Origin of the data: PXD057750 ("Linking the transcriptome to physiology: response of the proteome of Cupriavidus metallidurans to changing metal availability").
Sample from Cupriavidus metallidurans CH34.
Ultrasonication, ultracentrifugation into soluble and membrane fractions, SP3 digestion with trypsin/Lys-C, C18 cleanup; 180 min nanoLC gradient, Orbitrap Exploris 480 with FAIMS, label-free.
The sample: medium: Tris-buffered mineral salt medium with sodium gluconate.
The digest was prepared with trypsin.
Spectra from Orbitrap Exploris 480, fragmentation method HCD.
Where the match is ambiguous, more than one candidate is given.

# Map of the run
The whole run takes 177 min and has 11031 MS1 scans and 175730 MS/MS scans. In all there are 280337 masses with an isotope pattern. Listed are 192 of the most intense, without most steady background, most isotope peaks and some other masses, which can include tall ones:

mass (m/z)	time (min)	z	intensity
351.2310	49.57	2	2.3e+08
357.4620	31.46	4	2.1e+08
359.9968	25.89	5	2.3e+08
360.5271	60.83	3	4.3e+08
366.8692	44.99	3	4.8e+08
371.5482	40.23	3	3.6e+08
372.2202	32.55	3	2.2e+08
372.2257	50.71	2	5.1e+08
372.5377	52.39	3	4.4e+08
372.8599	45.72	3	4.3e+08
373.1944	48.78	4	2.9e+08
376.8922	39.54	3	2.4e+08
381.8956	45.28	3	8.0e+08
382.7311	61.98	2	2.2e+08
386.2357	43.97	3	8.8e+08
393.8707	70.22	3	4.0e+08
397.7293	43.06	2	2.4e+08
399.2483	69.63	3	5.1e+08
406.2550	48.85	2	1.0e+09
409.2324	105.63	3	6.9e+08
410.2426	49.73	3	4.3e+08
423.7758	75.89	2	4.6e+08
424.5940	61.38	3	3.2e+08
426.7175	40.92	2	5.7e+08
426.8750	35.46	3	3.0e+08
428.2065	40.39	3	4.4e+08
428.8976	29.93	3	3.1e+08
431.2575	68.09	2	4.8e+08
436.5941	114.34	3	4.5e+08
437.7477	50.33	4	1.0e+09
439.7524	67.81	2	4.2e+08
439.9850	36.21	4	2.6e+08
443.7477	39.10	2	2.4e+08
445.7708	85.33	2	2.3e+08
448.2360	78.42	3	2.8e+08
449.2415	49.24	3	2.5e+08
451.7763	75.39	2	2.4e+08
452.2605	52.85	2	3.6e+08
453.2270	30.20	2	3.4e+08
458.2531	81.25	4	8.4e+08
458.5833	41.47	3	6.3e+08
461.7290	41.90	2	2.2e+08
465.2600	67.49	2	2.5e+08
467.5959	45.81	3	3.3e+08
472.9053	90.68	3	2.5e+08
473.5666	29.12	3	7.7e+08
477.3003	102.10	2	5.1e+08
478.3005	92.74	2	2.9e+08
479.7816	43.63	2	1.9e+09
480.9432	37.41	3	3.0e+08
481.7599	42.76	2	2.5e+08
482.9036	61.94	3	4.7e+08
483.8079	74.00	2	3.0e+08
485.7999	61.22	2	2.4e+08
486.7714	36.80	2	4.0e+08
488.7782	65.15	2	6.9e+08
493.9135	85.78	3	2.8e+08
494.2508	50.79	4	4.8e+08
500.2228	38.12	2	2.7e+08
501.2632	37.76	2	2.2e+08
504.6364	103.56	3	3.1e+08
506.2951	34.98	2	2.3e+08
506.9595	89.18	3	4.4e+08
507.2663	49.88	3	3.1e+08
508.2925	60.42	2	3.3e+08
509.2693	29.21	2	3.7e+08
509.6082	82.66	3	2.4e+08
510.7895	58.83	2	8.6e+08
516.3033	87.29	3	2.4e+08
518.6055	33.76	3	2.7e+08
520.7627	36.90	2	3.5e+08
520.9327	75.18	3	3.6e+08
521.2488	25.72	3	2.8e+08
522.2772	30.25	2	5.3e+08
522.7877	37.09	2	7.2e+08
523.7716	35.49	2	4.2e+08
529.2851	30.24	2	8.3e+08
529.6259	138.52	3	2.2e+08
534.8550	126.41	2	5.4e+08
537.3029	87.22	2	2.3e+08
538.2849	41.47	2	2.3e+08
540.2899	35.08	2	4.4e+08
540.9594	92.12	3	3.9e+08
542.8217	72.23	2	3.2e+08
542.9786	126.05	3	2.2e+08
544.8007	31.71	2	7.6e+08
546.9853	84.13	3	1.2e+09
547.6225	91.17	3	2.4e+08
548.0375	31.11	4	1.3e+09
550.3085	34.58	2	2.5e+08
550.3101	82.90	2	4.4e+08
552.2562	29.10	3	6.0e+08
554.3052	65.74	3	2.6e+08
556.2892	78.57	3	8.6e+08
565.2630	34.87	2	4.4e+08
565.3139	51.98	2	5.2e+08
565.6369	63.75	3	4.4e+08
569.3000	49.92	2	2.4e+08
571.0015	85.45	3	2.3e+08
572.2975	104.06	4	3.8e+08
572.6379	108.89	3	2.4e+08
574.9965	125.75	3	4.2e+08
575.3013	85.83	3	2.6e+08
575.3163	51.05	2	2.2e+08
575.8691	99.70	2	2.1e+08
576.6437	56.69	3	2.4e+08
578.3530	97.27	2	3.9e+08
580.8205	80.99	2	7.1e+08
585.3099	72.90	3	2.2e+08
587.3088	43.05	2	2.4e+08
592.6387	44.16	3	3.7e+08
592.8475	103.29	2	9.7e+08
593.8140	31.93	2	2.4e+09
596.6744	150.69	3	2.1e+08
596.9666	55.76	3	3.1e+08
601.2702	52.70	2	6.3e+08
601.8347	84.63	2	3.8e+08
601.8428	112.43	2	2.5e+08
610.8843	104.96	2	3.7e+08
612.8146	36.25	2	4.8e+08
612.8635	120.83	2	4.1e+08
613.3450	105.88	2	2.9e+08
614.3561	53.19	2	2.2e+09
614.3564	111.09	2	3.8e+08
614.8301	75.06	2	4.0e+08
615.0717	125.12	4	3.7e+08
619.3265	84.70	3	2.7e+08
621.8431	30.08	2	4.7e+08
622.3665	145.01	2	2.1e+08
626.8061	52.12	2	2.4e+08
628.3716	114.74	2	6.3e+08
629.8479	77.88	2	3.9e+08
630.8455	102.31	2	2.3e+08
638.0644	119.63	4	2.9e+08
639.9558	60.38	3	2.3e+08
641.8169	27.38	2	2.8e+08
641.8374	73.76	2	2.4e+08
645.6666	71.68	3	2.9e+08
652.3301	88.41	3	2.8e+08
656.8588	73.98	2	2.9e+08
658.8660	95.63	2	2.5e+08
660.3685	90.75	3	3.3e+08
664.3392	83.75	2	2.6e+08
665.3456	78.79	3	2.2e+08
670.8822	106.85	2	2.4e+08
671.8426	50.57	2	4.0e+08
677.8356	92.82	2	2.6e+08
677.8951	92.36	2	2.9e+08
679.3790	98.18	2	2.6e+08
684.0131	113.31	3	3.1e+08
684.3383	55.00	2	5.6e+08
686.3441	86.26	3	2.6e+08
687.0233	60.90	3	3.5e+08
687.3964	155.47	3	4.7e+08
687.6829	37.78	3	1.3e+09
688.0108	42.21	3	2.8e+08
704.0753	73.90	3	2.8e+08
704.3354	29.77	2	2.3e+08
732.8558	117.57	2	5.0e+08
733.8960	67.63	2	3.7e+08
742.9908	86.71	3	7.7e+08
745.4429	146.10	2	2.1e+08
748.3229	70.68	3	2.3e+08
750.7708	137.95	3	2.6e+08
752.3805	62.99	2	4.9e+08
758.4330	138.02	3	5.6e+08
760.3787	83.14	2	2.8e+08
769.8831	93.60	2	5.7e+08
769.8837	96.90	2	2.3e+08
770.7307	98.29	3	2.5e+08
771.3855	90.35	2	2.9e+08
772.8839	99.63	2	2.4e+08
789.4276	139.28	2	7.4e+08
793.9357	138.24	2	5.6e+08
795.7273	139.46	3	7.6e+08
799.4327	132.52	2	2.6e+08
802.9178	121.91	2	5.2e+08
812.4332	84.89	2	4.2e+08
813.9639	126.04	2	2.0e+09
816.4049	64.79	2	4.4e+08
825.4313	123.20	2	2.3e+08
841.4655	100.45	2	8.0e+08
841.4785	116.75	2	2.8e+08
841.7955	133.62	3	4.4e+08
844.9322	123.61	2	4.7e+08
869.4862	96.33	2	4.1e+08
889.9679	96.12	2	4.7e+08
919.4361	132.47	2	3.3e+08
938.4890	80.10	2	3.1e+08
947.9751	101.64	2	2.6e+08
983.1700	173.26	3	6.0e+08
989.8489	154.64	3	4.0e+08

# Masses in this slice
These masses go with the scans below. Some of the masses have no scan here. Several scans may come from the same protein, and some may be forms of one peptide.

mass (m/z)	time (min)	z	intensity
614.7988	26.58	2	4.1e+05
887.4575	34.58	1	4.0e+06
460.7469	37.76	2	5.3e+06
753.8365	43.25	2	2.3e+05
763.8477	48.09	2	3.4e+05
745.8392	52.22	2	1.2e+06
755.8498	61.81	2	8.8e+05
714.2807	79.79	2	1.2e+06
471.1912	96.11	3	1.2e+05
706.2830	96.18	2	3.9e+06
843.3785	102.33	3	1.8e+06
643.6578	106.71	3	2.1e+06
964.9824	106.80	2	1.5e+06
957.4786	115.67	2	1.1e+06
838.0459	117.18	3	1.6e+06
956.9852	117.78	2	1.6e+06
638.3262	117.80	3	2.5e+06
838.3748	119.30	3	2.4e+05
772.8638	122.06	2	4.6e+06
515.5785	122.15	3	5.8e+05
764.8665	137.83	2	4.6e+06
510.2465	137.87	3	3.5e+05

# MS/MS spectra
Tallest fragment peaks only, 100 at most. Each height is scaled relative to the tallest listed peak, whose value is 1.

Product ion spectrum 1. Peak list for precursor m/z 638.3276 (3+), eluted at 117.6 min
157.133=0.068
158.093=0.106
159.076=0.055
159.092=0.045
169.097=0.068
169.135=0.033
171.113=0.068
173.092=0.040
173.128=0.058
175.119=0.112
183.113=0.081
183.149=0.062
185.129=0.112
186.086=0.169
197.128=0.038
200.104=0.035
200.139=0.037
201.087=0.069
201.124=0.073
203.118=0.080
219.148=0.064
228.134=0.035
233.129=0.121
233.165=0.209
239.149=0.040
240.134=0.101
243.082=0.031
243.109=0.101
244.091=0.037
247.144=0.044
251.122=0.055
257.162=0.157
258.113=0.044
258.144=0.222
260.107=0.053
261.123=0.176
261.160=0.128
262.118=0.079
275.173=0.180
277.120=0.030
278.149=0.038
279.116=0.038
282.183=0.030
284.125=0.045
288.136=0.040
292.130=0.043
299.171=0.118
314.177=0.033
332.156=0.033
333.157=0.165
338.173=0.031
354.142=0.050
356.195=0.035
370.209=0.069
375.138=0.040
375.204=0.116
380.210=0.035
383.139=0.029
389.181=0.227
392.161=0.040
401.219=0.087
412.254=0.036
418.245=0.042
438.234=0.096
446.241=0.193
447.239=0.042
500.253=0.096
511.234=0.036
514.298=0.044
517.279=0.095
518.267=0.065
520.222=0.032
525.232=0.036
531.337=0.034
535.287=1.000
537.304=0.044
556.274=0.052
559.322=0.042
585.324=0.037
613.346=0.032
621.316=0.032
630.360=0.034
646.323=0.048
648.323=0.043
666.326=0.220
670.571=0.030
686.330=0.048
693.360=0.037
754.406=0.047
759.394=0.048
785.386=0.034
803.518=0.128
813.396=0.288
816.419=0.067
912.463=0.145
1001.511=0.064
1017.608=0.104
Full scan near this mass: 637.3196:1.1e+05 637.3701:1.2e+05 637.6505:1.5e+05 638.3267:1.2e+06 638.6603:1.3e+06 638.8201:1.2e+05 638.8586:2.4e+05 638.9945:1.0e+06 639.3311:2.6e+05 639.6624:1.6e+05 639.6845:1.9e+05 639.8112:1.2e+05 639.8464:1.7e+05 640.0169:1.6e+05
What it could be:
1. IFNALAEGGQVFMPYQK	0.99
Protein: 3-demethylubiquinone-9 3-methyltransferase (ubiG, Q1LEU4)
Marked peaks: {"233.165": "a2", "243.109": "internal GGQ", "244.091": "internal EGG", "257.162": "y2-H2O", "258.144": "y2-NH3", "261.160": "b2", "275.173": "y2", "299.171": "internal NAL", "333.157": "internal FNA", "370.209": "internal NALA", "375.204": "b3", "389.181": "internal PYQ", "392.161": "internal MPY", "418.245": "a4", "438.234": "y3", "446.241": "b4", "517.279": "y4-H2O", "518.267": "y4-NH3", "520.222": "internal MPYQ", "535.287": "y4", "559.322": "b5", "630.360": "b6", "666.326": "y5", "759.394": "b7", "813.396": "y6", "816.419": "b8", "912.463": "y7", "1001.511": "b10"}

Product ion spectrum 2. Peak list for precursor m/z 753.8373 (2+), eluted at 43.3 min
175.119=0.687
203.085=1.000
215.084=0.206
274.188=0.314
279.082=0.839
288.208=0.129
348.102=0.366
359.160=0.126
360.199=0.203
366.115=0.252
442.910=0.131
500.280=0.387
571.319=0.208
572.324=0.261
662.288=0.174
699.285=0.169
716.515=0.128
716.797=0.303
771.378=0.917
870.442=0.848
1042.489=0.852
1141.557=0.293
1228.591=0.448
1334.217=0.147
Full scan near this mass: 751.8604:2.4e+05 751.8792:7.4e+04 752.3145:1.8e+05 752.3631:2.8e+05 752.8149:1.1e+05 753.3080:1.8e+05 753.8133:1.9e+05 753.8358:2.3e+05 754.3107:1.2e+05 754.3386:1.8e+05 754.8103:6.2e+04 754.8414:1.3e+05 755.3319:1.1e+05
What it could be:
1. MM[+15.9949]SVGDVPNAEGQR	0.55
2. M[+15.9949]MSVGDVPNAEGQR	0.45
Positional isomers that this scan does not fully resolve.
Protein: 3-demethylubiquinone-9 3-methyltransferase (ubiG, Q1LEU4)
Marked peaks (top candidate): {"175.119": "y1", "215.084": "b2-CH4SO", "279.082": "b2", "348.102": "b3-H2O", "360.199": "y3", "366.115": "b3", "771.378": "y7", "870.442": "y8", "1042.489": "y10", "1141.557": "y11", "1228.591": "y12"}

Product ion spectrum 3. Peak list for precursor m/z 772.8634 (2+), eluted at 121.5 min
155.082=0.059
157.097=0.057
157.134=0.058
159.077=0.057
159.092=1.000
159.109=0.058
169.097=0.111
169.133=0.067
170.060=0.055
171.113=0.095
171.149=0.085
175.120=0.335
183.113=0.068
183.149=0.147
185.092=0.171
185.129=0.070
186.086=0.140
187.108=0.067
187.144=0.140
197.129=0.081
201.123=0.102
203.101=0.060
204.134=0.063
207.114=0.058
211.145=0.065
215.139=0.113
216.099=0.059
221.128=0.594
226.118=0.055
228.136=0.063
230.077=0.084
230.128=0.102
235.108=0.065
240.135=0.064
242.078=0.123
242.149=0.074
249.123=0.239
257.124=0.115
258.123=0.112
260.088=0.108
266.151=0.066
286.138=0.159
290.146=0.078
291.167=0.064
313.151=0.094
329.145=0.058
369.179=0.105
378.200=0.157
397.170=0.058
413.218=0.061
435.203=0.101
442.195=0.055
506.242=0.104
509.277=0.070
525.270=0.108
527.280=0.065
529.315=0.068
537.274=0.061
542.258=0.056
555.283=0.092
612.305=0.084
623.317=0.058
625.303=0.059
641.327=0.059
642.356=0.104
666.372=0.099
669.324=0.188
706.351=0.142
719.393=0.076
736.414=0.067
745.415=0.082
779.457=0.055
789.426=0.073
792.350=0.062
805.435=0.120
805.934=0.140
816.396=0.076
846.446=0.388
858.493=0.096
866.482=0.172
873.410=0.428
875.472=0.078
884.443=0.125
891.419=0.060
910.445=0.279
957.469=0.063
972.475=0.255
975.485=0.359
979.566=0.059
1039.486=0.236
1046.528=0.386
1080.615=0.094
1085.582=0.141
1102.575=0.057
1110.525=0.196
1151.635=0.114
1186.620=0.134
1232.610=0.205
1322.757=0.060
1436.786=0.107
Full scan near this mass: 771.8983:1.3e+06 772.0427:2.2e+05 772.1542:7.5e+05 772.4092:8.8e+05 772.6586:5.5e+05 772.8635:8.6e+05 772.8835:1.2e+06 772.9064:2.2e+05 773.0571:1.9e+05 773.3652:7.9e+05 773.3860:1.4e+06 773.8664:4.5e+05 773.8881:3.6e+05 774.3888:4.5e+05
What it could be:
1. TFWAEGFGM[+15.9949]LVDR	0.99
Protein: 3-demethylubiquinone-9 3-methyltransferase (ubiG, Q1LEU4)
Marked peaks: {"159.092": "imm. W", "175.120": "y1", "221.128": "a2", "249.123": "b2", "290.146": "y2", "435.203": "b3", "506.242": "b4", "642.356": "y6-CH4SO", "706.351": "y6", "789.426": "y7-CH4SO", "846.446": "y8-CH4SO", "910.445": "y8", "975.485": "y9-CH4SO", "1039.486": "y9", "1046.528": "y10-CH4SO", "1110.525": "y10", "1232.610": "y11-CH4SO"}
Probably mixed in: GDSVTLVGFGSFSSGK/2 at m/z 772.88, with y2 204.134, b3 260.088, y3 291.167, y4 378.200, y5 525.270, y7 669.324, y9 873.410, y10 972.475

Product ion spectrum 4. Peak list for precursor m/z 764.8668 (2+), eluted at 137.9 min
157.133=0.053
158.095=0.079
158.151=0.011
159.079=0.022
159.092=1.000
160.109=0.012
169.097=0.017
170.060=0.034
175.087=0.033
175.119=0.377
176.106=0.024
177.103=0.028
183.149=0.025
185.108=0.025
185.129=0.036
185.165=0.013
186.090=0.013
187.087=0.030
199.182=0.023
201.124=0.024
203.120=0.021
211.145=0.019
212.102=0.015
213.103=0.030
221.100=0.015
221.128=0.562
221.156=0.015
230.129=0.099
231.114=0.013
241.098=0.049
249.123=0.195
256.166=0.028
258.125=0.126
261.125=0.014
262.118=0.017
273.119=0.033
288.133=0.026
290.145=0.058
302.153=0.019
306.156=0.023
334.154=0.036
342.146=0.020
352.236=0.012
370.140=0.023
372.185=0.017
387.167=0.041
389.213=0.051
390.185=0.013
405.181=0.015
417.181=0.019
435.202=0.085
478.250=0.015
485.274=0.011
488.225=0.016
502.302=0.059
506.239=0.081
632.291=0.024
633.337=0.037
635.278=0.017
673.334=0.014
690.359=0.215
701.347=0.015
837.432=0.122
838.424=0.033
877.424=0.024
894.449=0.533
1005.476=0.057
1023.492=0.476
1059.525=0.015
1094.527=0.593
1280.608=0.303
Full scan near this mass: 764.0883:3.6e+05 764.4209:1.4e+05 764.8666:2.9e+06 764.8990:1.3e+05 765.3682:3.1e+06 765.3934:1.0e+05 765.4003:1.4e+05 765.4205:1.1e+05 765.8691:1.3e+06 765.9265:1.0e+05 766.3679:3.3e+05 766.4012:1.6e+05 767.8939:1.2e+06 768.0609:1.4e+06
Against scan 3, the neutral mass is about 15.99 Da lighter. Recurring here: scan 3's b2, b3, b4, y1 and y2. Shifted by that mass: scan 3's y6 to 690.359, y8 to 894.449, y9 to 1023.492, y10 to 1094.527.
What it could be:
1. TFWAEGFGMLVDR	0.99
Protein: 3-demethylubiquinone-9 3-methyltransferase (ubiG, Q1LEU4)
Marked peaks: {"159.092": "imm. W", "175.119": "y1", "221.128": "a2", "230.129": "internal WA-CO", "231.114": "b2-H2O", "249.123": "b2", "258.125": "internal WA", "262.118": "internal GFG", "273.119": "y2-NH3", "290.145": "y2", "302.153": "internal GML", "334.154": "internal FW", "372.185": "y3-NH3", "387.167": "internal WAE", "389.213": "y3", "435.202": "b3", "485.274": "y4-NH3", "488.225": "b4-H2O", "502.302": "y4", "506.239": "b4", "632.291": "y11-NH3 2+", "633.337": "y5", "635.278": "b5", "673.334": "y6-NH3", "690.359": "y6", "837.432": "y7", "877.424": "y8-NH3", "894.449": "y8", "1005.476": "y9-H2O", "1023.492": "y9", "1094.527": "y10", "1280.608": "y11"}

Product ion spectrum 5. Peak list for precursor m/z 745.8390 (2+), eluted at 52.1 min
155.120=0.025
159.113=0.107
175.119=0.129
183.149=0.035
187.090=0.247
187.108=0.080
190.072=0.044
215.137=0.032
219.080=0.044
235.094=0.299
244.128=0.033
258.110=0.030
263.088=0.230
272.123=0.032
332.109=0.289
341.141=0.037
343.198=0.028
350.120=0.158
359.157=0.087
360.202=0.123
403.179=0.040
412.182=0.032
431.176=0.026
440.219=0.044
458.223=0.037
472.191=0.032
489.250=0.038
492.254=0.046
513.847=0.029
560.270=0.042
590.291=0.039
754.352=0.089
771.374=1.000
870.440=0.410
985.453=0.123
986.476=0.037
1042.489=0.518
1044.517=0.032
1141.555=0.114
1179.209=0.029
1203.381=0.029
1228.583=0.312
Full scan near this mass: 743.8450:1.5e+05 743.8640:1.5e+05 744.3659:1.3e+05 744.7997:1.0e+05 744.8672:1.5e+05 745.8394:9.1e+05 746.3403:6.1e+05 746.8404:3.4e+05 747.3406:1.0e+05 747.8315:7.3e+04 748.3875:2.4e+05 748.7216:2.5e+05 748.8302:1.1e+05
What it could be:
1. MMSVGDVPNAEGQR	0.99
Protein: 3-demethylubiquinone-9 3-methyltransferase (ubiG, Q1LEU4)
Marked peaks: {"159.113": "internal SV-CO", "175.119": "y1", "187.108": "internal SV", "219.080": "internal MS", "235.094": "a2", "244.128": "internal SVG", "258.110": "internal AEG", "263.088": "b2", "272.123": "internal VGD", "332.109": "b3-H2O", "350.120": "b3", "359.157": "internal SVGD", "360.202": "y3", "412.182": "internal PNAE", "431.176": "b4-H2O", "560.270": "y5", "754.352": "y7-NH3", "771.374": "y7", "870.440": "y8", "1042.489": "y10", "1141.555": "y11", "1228.583": "y12"}

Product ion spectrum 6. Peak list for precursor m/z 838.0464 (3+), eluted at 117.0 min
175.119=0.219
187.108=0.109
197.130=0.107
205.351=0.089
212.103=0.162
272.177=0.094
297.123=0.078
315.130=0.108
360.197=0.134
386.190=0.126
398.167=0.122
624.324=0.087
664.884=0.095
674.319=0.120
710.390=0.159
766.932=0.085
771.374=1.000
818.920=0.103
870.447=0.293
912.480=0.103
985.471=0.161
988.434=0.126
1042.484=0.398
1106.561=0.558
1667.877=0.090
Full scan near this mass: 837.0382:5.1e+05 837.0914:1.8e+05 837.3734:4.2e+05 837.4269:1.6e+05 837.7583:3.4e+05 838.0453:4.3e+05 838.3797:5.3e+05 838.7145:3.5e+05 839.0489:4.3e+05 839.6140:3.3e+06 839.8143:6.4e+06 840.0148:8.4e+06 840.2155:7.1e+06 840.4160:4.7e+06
Compared with scan 5, the neutral mass is about 1021.45 Da heavier. Shared peaks include scan 5's y1, y3, y7, y8 and y10.
What it could be:
1. EGQTPAFSGFMMSVGDVPNAEGQR	0.90
Protein: 3-demethylubiquinone-9 3-methyltransferase (ubiG, Q1LEU4)
Marked peaks: {"175.119": "y1", "187.108": "internal SV", "197.130": "internal VP", "212.103": "internal PN", "297.123": "b3-H2O", "315.130": "b3", "360.197": "y3", "386.190": "y7 2+", "398.167": "b4-H2O", "674.319": "y6", "771.374": "y7", "870.447": "y8", "985.471": "y9", "1042.484": "y10"}

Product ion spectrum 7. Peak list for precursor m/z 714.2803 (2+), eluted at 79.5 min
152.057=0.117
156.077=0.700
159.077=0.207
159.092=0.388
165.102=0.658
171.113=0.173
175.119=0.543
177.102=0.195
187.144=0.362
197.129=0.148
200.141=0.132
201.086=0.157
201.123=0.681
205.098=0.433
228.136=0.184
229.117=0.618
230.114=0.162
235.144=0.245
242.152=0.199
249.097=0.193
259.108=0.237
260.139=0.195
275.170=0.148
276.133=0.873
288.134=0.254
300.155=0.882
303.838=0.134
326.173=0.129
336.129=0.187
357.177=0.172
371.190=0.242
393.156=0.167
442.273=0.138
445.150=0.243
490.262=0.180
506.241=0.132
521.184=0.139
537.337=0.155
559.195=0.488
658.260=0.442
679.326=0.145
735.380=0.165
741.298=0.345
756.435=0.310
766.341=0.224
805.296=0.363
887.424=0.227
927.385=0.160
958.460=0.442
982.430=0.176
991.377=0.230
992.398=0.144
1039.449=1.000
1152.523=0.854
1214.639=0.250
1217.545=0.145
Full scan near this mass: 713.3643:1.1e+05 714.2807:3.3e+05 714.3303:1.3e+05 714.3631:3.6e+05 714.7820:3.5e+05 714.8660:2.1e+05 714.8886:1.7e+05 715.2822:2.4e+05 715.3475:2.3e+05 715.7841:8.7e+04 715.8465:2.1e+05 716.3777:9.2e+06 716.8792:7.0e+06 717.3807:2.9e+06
What it could be:
1. FGMTWM[+15.9949]VNC[+57.0215]EH	0.99
Protein: 3-demethylubiquinone-9 3-methyltransferase (ubiG, Q1LEU4)
Marked peaks: {"156.077": "y1", "159.092": "imm. W", "177.102": "a2", "205.098": "b2", "445.150": "y3", "521.184": "internal M[+15.9949]VNC[+57.0215]", "559.195": "y4", "658.260": "y5", "741.298": "y6-CH4SO", "805.296": "y6", "927.385": "y7-CH4SO", "991.377": "y7"}
Probably mixed in: DIAAVAAYYSQQK/2 at m/z 714.36, with b2 229.117, y2 275.170, b3 300.155, y4 490.262, y7 887.424, y8 958.460

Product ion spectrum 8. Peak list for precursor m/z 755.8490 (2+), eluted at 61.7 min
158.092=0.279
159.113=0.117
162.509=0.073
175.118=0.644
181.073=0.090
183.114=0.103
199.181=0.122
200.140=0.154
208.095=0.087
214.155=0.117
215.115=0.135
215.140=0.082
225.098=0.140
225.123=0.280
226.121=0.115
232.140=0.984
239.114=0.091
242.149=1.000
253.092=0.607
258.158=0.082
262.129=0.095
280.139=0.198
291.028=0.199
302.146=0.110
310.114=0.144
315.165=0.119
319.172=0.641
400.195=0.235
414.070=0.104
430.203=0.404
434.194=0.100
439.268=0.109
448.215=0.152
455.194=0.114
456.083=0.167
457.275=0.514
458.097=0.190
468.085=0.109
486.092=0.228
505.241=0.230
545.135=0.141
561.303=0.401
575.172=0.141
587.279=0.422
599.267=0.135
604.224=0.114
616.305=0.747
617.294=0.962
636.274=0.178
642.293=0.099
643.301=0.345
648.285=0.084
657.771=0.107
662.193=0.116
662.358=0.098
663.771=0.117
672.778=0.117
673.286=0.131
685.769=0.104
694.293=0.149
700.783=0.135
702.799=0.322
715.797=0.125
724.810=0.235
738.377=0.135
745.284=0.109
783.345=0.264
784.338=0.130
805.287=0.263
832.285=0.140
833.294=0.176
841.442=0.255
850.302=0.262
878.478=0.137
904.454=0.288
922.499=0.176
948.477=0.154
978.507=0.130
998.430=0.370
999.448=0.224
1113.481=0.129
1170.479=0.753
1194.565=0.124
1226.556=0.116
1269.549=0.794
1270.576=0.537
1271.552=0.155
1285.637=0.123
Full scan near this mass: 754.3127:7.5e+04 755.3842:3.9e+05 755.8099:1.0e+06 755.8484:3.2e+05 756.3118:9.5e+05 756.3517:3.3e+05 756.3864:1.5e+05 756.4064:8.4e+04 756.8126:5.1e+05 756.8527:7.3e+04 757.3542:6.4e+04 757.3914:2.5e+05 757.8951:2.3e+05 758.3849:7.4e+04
What it could be:
1. IQVGDSQFMASDGR	0.99
Protein: 3-demethylubiquinone-9 3-methyltransferase (ubiG, Q1LEU4)
Marked peaks: {"158.092": "y1-NH3", "175.118": "y1", "214.155": "a2", "215.115": "y2-NH3", "225.123": "b2-NH3", "232.140": "y2", "242.149": "b2", "434.194": "y4", "505.241": "y5", "636.274": "y6", "783.345": "y7", "998.430": "y9", "1170.479": "y11", "1269.549": "y12"}

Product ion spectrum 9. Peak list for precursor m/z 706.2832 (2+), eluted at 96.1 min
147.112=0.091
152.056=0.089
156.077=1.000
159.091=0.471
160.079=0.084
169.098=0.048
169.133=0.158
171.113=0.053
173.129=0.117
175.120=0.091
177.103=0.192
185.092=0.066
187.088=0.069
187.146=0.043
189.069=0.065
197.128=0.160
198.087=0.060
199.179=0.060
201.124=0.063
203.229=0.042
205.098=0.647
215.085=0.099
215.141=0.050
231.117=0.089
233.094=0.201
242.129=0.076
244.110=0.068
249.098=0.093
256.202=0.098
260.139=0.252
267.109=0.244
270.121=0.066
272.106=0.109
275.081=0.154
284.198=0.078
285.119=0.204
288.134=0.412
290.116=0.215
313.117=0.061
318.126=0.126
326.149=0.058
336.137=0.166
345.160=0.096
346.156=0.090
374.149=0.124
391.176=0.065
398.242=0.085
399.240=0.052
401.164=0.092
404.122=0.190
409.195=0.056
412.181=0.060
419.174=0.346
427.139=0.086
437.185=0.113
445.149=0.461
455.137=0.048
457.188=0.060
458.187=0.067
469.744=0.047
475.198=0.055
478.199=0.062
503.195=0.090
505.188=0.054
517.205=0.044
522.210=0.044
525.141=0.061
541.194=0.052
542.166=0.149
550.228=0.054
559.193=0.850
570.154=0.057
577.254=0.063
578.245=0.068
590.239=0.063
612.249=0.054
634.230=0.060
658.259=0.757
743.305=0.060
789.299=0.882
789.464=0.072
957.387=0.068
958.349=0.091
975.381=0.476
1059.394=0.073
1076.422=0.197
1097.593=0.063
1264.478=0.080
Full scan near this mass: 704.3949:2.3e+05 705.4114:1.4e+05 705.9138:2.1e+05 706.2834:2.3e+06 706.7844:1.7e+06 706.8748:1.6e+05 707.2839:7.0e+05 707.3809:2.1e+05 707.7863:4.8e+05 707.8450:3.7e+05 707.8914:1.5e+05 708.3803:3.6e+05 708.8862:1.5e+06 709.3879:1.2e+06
Compared with scan 7, the neutral mass is about 15.99 Da lighter. Recurring here: that scan's b2, y1, y3, y4 and y5. Shifted by that mass: scan 7's y6 to 789.299, y7 to 975.381.
What it could be:
1. FGMTWMVNC[+57.0215]EH	0.99
Protein: 3-demethylubiquinone-9 3-methyltransferase (ubiG, Q1LEU4)
Marked peaks: {"156.077": "y1", "159.091": "imm. W", "177.103": "a2", "187.088": "b2-H2O", "189.069": "internal GM", "205.098": "b2", "215.085": "internal MT-H2O", "231.117": "internal MV", "233.094": "internal MT", "260.139": "internal TW-CO", "267.109": "y2-H2O", "270.121": "internal TW-H2O", "272.106": "internal GMT-H2O", "275.081": "internal NC[+57.0215]", "285.119": "y2", "288.134": "internal TW", "290.116": "internal GMT", "318.126": "b3-H2O", "336.137": "b3", "345.160": "internal MVN", "374.149": "internal VNC[+57.0215]", "404.122": "internal NC[+57.0215]E", "419.174": "b4-H2O", "427.139": "y3-H2O", "437.185": "b4", "445.149": "y3", "503.195": "internal VNC[+57.0215]E", "505.188": "internal MVNC[+57.0215]", "542.166": "y4-NH3", "559.193": "y4", "658.259": "y5", "789.299": "y6", "958.349": "y7-NH3", "975.381": "y7", "1059.394": "y8-NH3", "1076.422": "y8", "1264.478": "y10"}

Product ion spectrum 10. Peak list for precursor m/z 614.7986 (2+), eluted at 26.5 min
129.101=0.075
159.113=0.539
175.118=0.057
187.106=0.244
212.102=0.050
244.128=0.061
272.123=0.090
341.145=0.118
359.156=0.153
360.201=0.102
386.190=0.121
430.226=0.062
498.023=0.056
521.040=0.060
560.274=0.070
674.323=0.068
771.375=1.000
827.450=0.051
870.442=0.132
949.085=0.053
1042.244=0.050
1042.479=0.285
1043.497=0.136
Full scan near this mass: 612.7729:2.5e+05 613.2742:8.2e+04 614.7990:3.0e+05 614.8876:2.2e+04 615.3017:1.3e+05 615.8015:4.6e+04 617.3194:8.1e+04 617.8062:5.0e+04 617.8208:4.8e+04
Against scan 5, this peptide measures about 262.08 Da lighter. Shared peaks include that scan's y1, y3, y5, y7, y8 and y10.
What it could be:
1. SVGDVPNAEGQR	0.99
Protein: 3-demethylubiquinone-9 3-methyltransferase (ubiG, Q1LEU4)
Marked peaks: {"159.113": "a2", "175.118": "y1", "187.106": "b2", "212.102": "internal PN", "244.128": "b3", "272.123": "internal VGD", "341.145": "b4-H2O", "359.156": "b4", "360.201": "y3", "386.190": "y7 2+", "560.274": "y5", "674.323": "y6", "771.375": "y7", "870.442": "y8", "1042.479": "y10"}

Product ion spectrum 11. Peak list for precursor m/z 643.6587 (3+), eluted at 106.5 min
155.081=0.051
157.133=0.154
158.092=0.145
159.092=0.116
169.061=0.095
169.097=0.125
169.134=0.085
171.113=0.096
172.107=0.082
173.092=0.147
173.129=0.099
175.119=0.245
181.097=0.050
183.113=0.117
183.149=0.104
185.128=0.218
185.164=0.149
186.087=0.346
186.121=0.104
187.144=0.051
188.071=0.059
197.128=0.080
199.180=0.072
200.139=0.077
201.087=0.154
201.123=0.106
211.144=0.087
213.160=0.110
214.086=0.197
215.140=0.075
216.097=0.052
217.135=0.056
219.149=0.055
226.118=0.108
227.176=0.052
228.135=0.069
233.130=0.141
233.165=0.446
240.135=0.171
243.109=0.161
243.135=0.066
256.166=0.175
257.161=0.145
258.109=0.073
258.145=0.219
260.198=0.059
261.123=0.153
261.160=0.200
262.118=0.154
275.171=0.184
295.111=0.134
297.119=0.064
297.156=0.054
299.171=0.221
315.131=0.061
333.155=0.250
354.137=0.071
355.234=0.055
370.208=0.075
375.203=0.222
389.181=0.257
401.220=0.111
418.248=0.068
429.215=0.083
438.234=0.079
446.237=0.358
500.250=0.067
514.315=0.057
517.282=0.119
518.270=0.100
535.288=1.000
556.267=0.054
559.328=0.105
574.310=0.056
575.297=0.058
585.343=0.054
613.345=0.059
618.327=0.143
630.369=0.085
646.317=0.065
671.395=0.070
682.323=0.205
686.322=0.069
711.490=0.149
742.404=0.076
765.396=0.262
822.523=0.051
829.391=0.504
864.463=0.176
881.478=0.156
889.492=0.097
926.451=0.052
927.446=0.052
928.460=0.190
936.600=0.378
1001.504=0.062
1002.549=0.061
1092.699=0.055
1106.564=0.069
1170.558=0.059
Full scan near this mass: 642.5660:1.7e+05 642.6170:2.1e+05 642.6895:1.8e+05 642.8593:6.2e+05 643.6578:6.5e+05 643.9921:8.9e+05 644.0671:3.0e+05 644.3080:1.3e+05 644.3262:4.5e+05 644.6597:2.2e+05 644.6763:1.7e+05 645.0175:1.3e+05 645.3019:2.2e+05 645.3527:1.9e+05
Against scan 1, the neutral mass is about 15.99 Da heavier. Recurring here: that scan's b2, b3, b4, b5, b10, y2, y3 and y4. Shifted by that mass: scan 1's y5 to 682.323, y6 to 829.391, y7 to 928.460.
What it could be:
1. IFNALAEGGQVFM[+15.9949]PYQK	0.99
Protein: 3-demethylubiquinone-9 3-methyltransferase (ubiG, Q1LEU4)
Marked peaks: {"233.165": "a2", "243.109": "internal GGQ", "256.166": "internal ALA", "257.161": "y2-H2O", "258.109": "internal AEG", "258.145": "y2-NH3", "261.160": "b2", "275.171": "y2", "299.171": "internal NAL", "315.131": "internal AEGG", "333.155": "y5-NH3 2+", "370.208": "internal NALA", "375.203": "b3", "389.181": "internal PYQ", "418.248": "a4", "429.215": "b4-NH3", "438.234": "y3", "446.237": "b4", "535.288": "y4", "559.328": "b5", "618.327": "y5-CH4SO", "682.323": "y5", "765.396": "y6-CH4SO", "829.391": "y6", "864.463": "y7-CH4SO", "928.460": "y7", "1001.504": "b10", "1106.564": "y10-CH4SO", "1170.558": "y10"}

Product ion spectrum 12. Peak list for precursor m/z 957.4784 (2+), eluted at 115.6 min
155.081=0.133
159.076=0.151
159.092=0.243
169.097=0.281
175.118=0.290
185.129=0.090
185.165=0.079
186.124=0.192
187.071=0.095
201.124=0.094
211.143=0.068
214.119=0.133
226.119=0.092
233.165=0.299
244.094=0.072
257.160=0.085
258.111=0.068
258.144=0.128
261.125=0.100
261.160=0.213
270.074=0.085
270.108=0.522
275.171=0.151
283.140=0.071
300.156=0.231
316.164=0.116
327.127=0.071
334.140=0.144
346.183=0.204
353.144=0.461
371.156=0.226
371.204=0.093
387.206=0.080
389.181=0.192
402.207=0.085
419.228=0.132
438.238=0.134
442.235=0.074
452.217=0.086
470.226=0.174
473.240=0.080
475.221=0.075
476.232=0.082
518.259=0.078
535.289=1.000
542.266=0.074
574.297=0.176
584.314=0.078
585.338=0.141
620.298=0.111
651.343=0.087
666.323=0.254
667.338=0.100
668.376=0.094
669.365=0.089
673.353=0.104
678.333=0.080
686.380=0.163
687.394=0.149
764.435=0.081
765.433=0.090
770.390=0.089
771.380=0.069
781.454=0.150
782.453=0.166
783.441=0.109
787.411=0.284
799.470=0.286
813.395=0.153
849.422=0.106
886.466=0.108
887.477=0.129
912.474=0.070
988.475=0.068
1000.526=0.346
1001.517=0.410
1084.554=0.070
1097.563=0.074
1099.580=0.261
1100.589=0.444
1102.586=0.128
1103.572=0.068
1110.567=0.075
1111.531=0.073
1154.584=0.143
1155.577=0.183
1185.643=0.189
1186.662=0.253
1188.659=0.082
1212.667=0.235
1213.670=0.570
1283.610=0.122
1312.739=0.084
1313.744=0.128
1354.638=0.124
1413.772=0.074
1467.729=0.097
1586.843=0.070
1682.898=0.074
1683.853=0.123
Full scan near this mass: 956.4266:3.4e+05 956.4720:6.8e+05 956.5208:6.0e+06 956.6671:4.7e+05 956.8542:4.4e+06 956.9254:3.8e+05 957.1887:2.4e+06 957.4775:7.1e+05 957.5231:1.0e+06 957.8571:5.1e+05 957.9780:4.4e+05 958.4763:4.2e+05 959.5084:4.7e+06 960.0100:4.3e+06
Against scan 1, this peptide measures about 0.98 Da heavier. Recurring here: scan 1's b2, y2, y3, y4, y5, y6 and y7.
What it could be:
1. IFN[+0.9840]ALAEGGQVFMPYQK	0.90
Protein: 3-demethylubiquinone-9 3-methyltransferase (ubiG, Q1LEU4)
Marked peaks: {"233.165": "a2", "257.160": "y2-H2O", "258.144": "y2-NH3", "261.160": "b2", "275.171": "y2", "438.238": "y3", "518.259": "y4-NH3", "535.289": "y4", "666.323": "y5", "813.395": "y6", "912.474": "y7", "1097.563": "y9", "1154.584": "y10", "1155.577": "y10 iso1", "1283.610": "y11", "1354.638": "y12", "1467.729": "y13"}

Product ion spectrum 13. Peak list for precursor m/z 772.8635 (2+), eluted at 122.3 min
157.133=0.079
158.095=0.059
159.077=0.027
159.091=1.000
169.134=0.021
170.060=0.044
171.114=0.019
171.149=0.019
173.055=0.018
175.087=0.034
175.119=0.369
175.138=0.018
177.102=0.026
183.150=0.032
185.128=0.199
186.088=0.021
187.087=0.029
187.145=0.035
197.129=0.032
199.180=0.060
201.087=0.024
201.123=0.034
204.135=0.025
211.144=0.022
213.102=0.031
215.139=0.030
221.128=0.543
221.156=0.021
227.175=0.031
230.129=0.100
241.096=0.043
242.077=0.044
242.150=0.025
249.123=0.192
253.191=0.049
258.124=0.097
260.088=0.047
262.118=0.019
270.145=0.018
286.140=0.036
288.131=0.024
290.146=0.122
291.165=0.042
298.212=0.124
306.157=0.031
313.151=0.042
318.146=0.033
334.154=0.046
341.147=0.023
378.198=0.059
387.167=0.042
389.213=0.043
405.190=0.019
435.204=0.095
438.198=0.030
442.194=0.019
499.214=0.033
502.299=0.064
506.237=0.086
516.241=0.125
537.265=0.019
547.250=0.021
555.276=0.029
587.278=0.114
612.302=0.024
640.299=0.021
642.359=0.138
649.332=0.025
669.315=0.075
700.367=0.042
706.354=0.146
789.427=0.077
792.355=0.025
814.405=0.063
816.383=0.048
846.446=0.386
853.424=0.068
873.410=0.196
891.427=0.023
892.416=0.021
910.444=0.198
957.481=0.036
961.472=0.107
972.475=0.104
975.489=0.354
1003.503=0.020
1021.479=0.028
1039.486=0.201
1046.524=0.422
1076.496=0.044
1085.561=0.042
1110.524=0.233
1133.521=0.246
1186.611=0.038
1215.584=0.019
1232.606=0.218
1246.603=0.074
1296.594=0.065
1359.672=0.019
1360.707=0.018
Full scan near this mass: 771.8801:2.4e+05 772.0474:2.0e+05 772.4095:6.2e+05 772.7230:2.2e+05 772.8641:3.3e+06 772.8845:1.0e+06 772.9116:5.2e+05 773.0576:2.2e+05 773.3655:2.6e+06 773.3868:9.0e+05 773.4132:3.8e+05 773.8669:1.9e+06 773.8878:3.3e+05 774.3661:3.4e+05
The same precursor as scan 3. The peaks in common include scan 3's b3, b4, y1, y2, y6, y8, y9 and y10.
What it could be:
1. TFWAEGFGM[+15.9949]LVDR	0.99
Protein: 3-demethylubiquinone-9 3-methyltransferase (ubiG, Q1LEU4)
Marked peaks: {"159.091": "imm. W", "175.119": "y1", "201.087": "internal AE", "221.128": "a2", "230.129": "internal WA-CO", "249.123": "b2", "258.124": "internal WA", "262.118": "internal GFG", "290.146": "y2", "306.157": "internal FW-CO", "318.146": "internal GM[+15.9949]L", "334.154": "internal FW", "387.167": "internal WAE", "389.213": "y3", "405.190": "internal FWA", "435.204": "b3", "502.299": "y4", "506.237": "b4", "547.250": "y10-NH3 2+", "642.359": "y6-CH4SO", "649.332": "y5", "706.354": "y6", "789.427": "y7-CH4SO", "846.446": "y8-CH4SO", "853.424": "y7", "910.444": "y8", "975.489": "y9-CH4SO", "1021.479": "y9-H2O", "1039.486": "y9", "1046.524": "y10-CH4SO", "1110.524": "y10", "1232.606": "y11-CH4SO", "1296.594": "y11"}
Probably mixed in: GDSVTLVGFGSFSSGK/2 at m/z 772.88, with b2 173.055, y2 204.135, b3 260.088, y3 291.165, y4 378.198, y6 612.302, y7 669.315, y8 816.383, y9 873.410, y10 972.475, y11 1085.561, y12 1186.611

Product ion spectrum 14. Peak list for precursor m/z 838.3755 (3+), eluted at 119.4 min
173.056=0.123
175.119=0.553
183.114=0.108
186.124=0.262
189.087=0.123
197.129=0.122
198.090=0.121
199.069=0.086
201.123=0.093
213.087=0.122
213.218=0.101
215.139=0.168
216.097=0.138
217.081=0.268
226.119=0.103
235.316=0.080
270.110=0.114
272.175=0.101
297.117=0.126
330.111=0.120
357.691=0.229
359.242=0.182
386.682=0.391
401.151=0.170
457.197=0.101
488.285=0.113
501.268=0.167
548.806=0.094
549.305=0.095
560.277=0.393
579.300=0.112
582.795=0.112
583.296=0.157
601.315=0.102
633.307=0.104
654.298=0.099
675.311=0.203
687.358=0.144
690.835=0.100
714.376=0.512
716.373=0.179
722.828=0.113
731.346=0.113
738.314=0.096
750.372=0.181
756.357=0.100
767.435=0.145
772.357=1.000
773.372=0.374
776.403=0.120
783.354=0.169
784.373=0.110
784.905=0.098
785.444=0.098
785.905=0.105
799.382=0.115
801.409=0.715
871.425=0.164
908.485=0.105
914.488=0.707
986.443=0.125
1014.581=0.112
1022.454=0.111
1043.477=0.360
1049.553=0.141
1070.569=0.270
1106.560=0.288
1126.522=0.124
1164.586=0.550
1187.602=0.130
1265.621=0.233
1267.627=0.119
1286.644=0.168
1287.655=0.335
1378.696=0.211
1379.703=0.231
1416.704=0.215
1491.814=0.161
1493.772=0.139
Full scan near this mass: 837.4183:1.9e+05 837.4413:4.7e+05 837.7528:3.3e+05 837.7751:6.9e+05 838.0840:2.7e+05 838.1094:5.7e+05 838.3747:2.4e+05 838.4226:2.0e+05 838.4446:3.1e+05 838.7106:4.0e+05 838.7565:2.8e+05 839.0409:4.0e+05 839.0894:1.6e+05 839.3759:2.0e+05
Against scan 6, the neutral mass is about 0.99 Da heavier. Recurring here: that scan's y1. Moved by the same mass, divided by the ion's charge: scan 6's y6 to 675.311, y7 to 772.357, y7 2+ to 386.682, y8 to 871.425, y9 to 986.443.
What it could be:
1. EGQTPAFSGFMMSVGDVPN[+0.9840]AEGQR	0.90
Protein: 3-demethylubiquinone-9 3-methyltransferase (ubiG, Q1LEU4)
Marked peaks: {"175.119": "y1", "297.117": "b3-H2O", "386.682": "y7 2+", "560.277": "y5", "675.311": "y6", "772.357": "y7", "871.425": "y8", "986.443": "y9", "1022.454": "b10", "1043.477": "y10"}

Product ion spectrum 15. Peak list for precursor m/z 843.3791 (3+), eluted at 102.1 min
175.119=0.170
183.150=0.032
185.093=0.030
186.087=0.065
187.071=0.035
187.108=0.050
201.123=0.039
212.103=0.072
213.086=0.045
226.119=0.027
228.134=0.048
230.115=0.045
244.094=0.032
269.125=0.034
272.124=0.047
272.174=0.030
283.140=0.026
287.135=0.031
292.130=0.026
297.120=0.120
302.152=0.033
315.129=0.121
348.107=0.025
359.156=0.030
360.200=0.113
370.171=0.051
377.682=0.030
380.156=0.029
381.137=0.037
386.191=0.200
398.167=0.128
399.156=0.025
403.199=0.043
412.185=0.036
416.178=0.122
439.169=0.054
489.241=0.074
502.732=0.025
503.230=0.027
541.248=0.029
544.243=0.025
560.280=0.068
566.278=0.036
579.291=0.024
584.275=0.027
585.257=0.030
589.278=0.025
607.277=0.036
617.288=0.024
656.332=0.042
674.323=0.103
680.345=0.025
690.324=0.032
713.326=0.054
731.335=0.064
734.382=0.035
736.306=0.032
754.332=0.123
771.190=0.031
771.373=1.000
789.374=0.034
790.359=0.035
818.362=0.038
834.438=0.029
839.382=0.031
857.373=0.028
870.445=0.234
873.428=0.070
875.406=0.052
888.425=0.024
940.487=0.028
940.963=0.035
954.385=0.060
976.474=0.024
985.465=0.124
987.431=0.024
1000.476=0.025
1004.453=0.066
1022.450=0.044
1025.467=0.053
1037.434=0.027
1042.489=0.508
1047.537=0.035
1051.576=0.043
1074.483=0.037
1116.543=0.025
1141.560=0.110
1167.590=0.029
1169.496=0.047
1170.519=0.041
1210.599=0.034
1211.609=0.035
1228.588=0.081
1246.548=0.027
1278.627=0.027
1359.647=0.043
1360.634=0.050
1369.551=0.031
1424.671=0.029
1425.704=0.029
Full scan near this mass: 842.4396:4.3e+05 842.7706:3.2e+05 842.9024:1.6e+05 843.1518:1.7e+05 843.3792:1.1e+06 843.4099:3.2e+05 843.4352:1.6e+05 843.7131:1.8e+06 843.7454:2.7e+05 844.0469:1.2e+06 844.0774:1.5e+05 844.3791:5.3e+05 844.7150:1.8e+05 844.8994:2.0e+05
Compared with scan 6, the neutral mass is about 16.00 Da heavier. Shared peaks include scan 6's y1, y3, y6, y7, y7 2+, y8, y9 and y10.
What it could be:
1. EGQTPAFSGFM[+15.9949]MSVGDVPNAEGQR	0.95
Protein: 3-demethylubiquinone-9 3-methyltransferase (ubiG, Q1LEU4)
Marked peaks: {"175.119": "y1", "186.087": "internal GQ", "187.071": "b2", "187.108": "internal SV", "212.103": "internal PN", "230.115": "internal QT", "272.124": "internal VGD", "283.140": "internal PNA", "287.135": "a3", "292.130": "internal FSG", "297.120": "b3-H2O", "315.129": "b3", "359.156": "internal SVGD", "360.200": "y3", "377.682": "y7-NH3 2+", "386.191": "y7 2+", "398.167": "b4-H2O", "399.156": "b4-NH3", "403.199": "internal PAFS", "412.185": "internal PNAE", "416.178": "b4", "489.241": "y4", "560.280": "y5", "584.275": "b6", "674.323": "y6", "713.326": "b7-H2O", "731.335": "b7", "771.373": "y7", "818.362": "b8", "857.373": "b9-H2O", "870.445": "y8", "875.406": "b9", "985.465": "y9", "1004.453": "b10-H2O", "1022.450": "b10", "1025.467": "y10-NH3", "1042.489": "y10", "1141.560": "y11", "1169.496": "b11", "1210.599": "y12-H2O", "1211.609": "y12-H2O iso1", "1228.588": "y12", "1359.647": "y13", "1369.551": "b13-H2O"}

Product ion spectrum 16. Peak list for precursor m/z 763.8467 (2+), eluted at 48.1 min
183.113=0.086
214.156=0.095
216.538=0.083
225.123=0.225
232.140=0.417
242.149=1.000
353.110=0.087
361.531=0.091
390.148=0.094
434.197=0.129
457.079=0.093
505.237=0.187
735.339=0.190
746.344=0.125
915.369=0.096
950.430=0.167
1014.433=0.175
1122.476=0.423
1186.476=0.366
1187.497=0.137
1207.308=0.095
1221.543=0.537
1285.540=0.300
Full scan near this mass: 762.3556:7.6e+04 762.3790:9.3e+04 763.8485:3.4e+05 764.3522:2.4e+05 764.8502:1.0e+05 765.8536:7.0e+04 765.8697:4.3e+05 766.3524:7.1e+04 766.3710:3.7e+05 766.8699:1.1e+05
Compared with scan 8, the neutral mass is about 16.00 Da heavier. Recurring here: scan 8's b2, y2, y4 and y5. Shifted by that mass: that scan's y9 to 1014.433, y11 to 1186.476, y12 to 1285.540.
What it could be:
1. IQVGDSQFM[+15.9949]ASDGR	0.90
Protein: 3-demethylubiquinone-9 3-methyltransferase (ubiG, Q1LEU4)
Marked peaks: {"214.156": "a2", "225.123": "b2-NH3", "232.140": "y2", "242.149": "b2", "434.197": "y4", "505.237": "y5", "735.339": "y7-CH4SO", "950.430": "y9-CH4SO", "1014.433": "y9", "1122.476": "y11-CH4SO", "1186.476": "y11", "1221.543": "y12-CH4SO", "1285.540": "y12"}

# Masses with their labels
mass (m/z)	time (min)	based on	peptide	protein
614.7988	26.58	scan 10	SVGDVPNAEGQR	ubiG
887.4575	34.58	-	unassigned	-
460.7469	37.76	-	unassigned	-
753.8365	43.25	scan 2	MM[+15.9949]SVGDVPNAEGQR (site uncertain)	ubiG
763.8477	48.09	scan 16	IQVGDSQFM[+15.9949]ASDGR	ubiG
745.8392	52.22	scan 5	MMSVGDVPNAEGQR	ubiG
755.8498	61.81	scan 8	IQVGDSQFMASDGR	ubiG
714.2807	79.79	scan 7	FGMTWM[+15.9949]VNC[+57.0215]EH	ubiG
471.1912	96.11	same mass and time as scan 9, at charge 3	FGMTWMVNC[+57.0215]EH	ubiG
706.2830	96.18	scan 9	FGMTWMVNC[+57.0215]EH	ubiG
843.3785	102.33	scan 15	EGQTPAFSGFM[+15.9949]MSVGDVPNAEGQR	ubiG
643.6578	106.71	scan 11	IFNALAEGGQVFM[+15.9949]PYQK	ubiG
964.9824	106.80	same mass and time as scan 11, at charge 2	IFNALAEGGQVFM[+15.9949]PYQK	ubiG
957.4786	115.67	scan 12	IFN[+0.9840]ALAEGGQVFMPYQK	ubiG
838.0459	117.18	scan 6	EGQTPAFSGFMMSVGDVPNAEGQR	ubiG
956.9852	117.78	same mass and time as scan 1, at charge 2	IFNALAEGGQVFMPYQK	ubiG
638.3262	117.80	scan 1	IFNALAEGGQVFMPYQK	ubiG
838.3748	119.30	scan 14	EGQTPAFSGFMMSVGDVPN[+0.9840]AEGQR	ubiG
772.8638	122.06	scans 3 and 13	TFWAEGFGM[+15.9949]LVDR	ubiG
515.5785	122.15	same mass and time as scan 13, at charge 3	TFWAEGFGM[+15.9949]LVDR	ubiG
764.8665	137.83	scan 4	TFWAEGFGMLVDR	ubiG
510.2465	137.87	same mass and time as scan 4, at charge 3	TFWAEGFGMLVDR	ubiG

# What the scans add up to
- Scans 1, 2, 3, 4, 5, 6, 7, 8, 9, 10, 11, 12, 13, 14, 15 and 16: 7 peptides of 3-demethylubiquinone-9 3-methyltransferase (ubiG, Q1LEU4). These scans cover residues 66-144 of its 144 residues.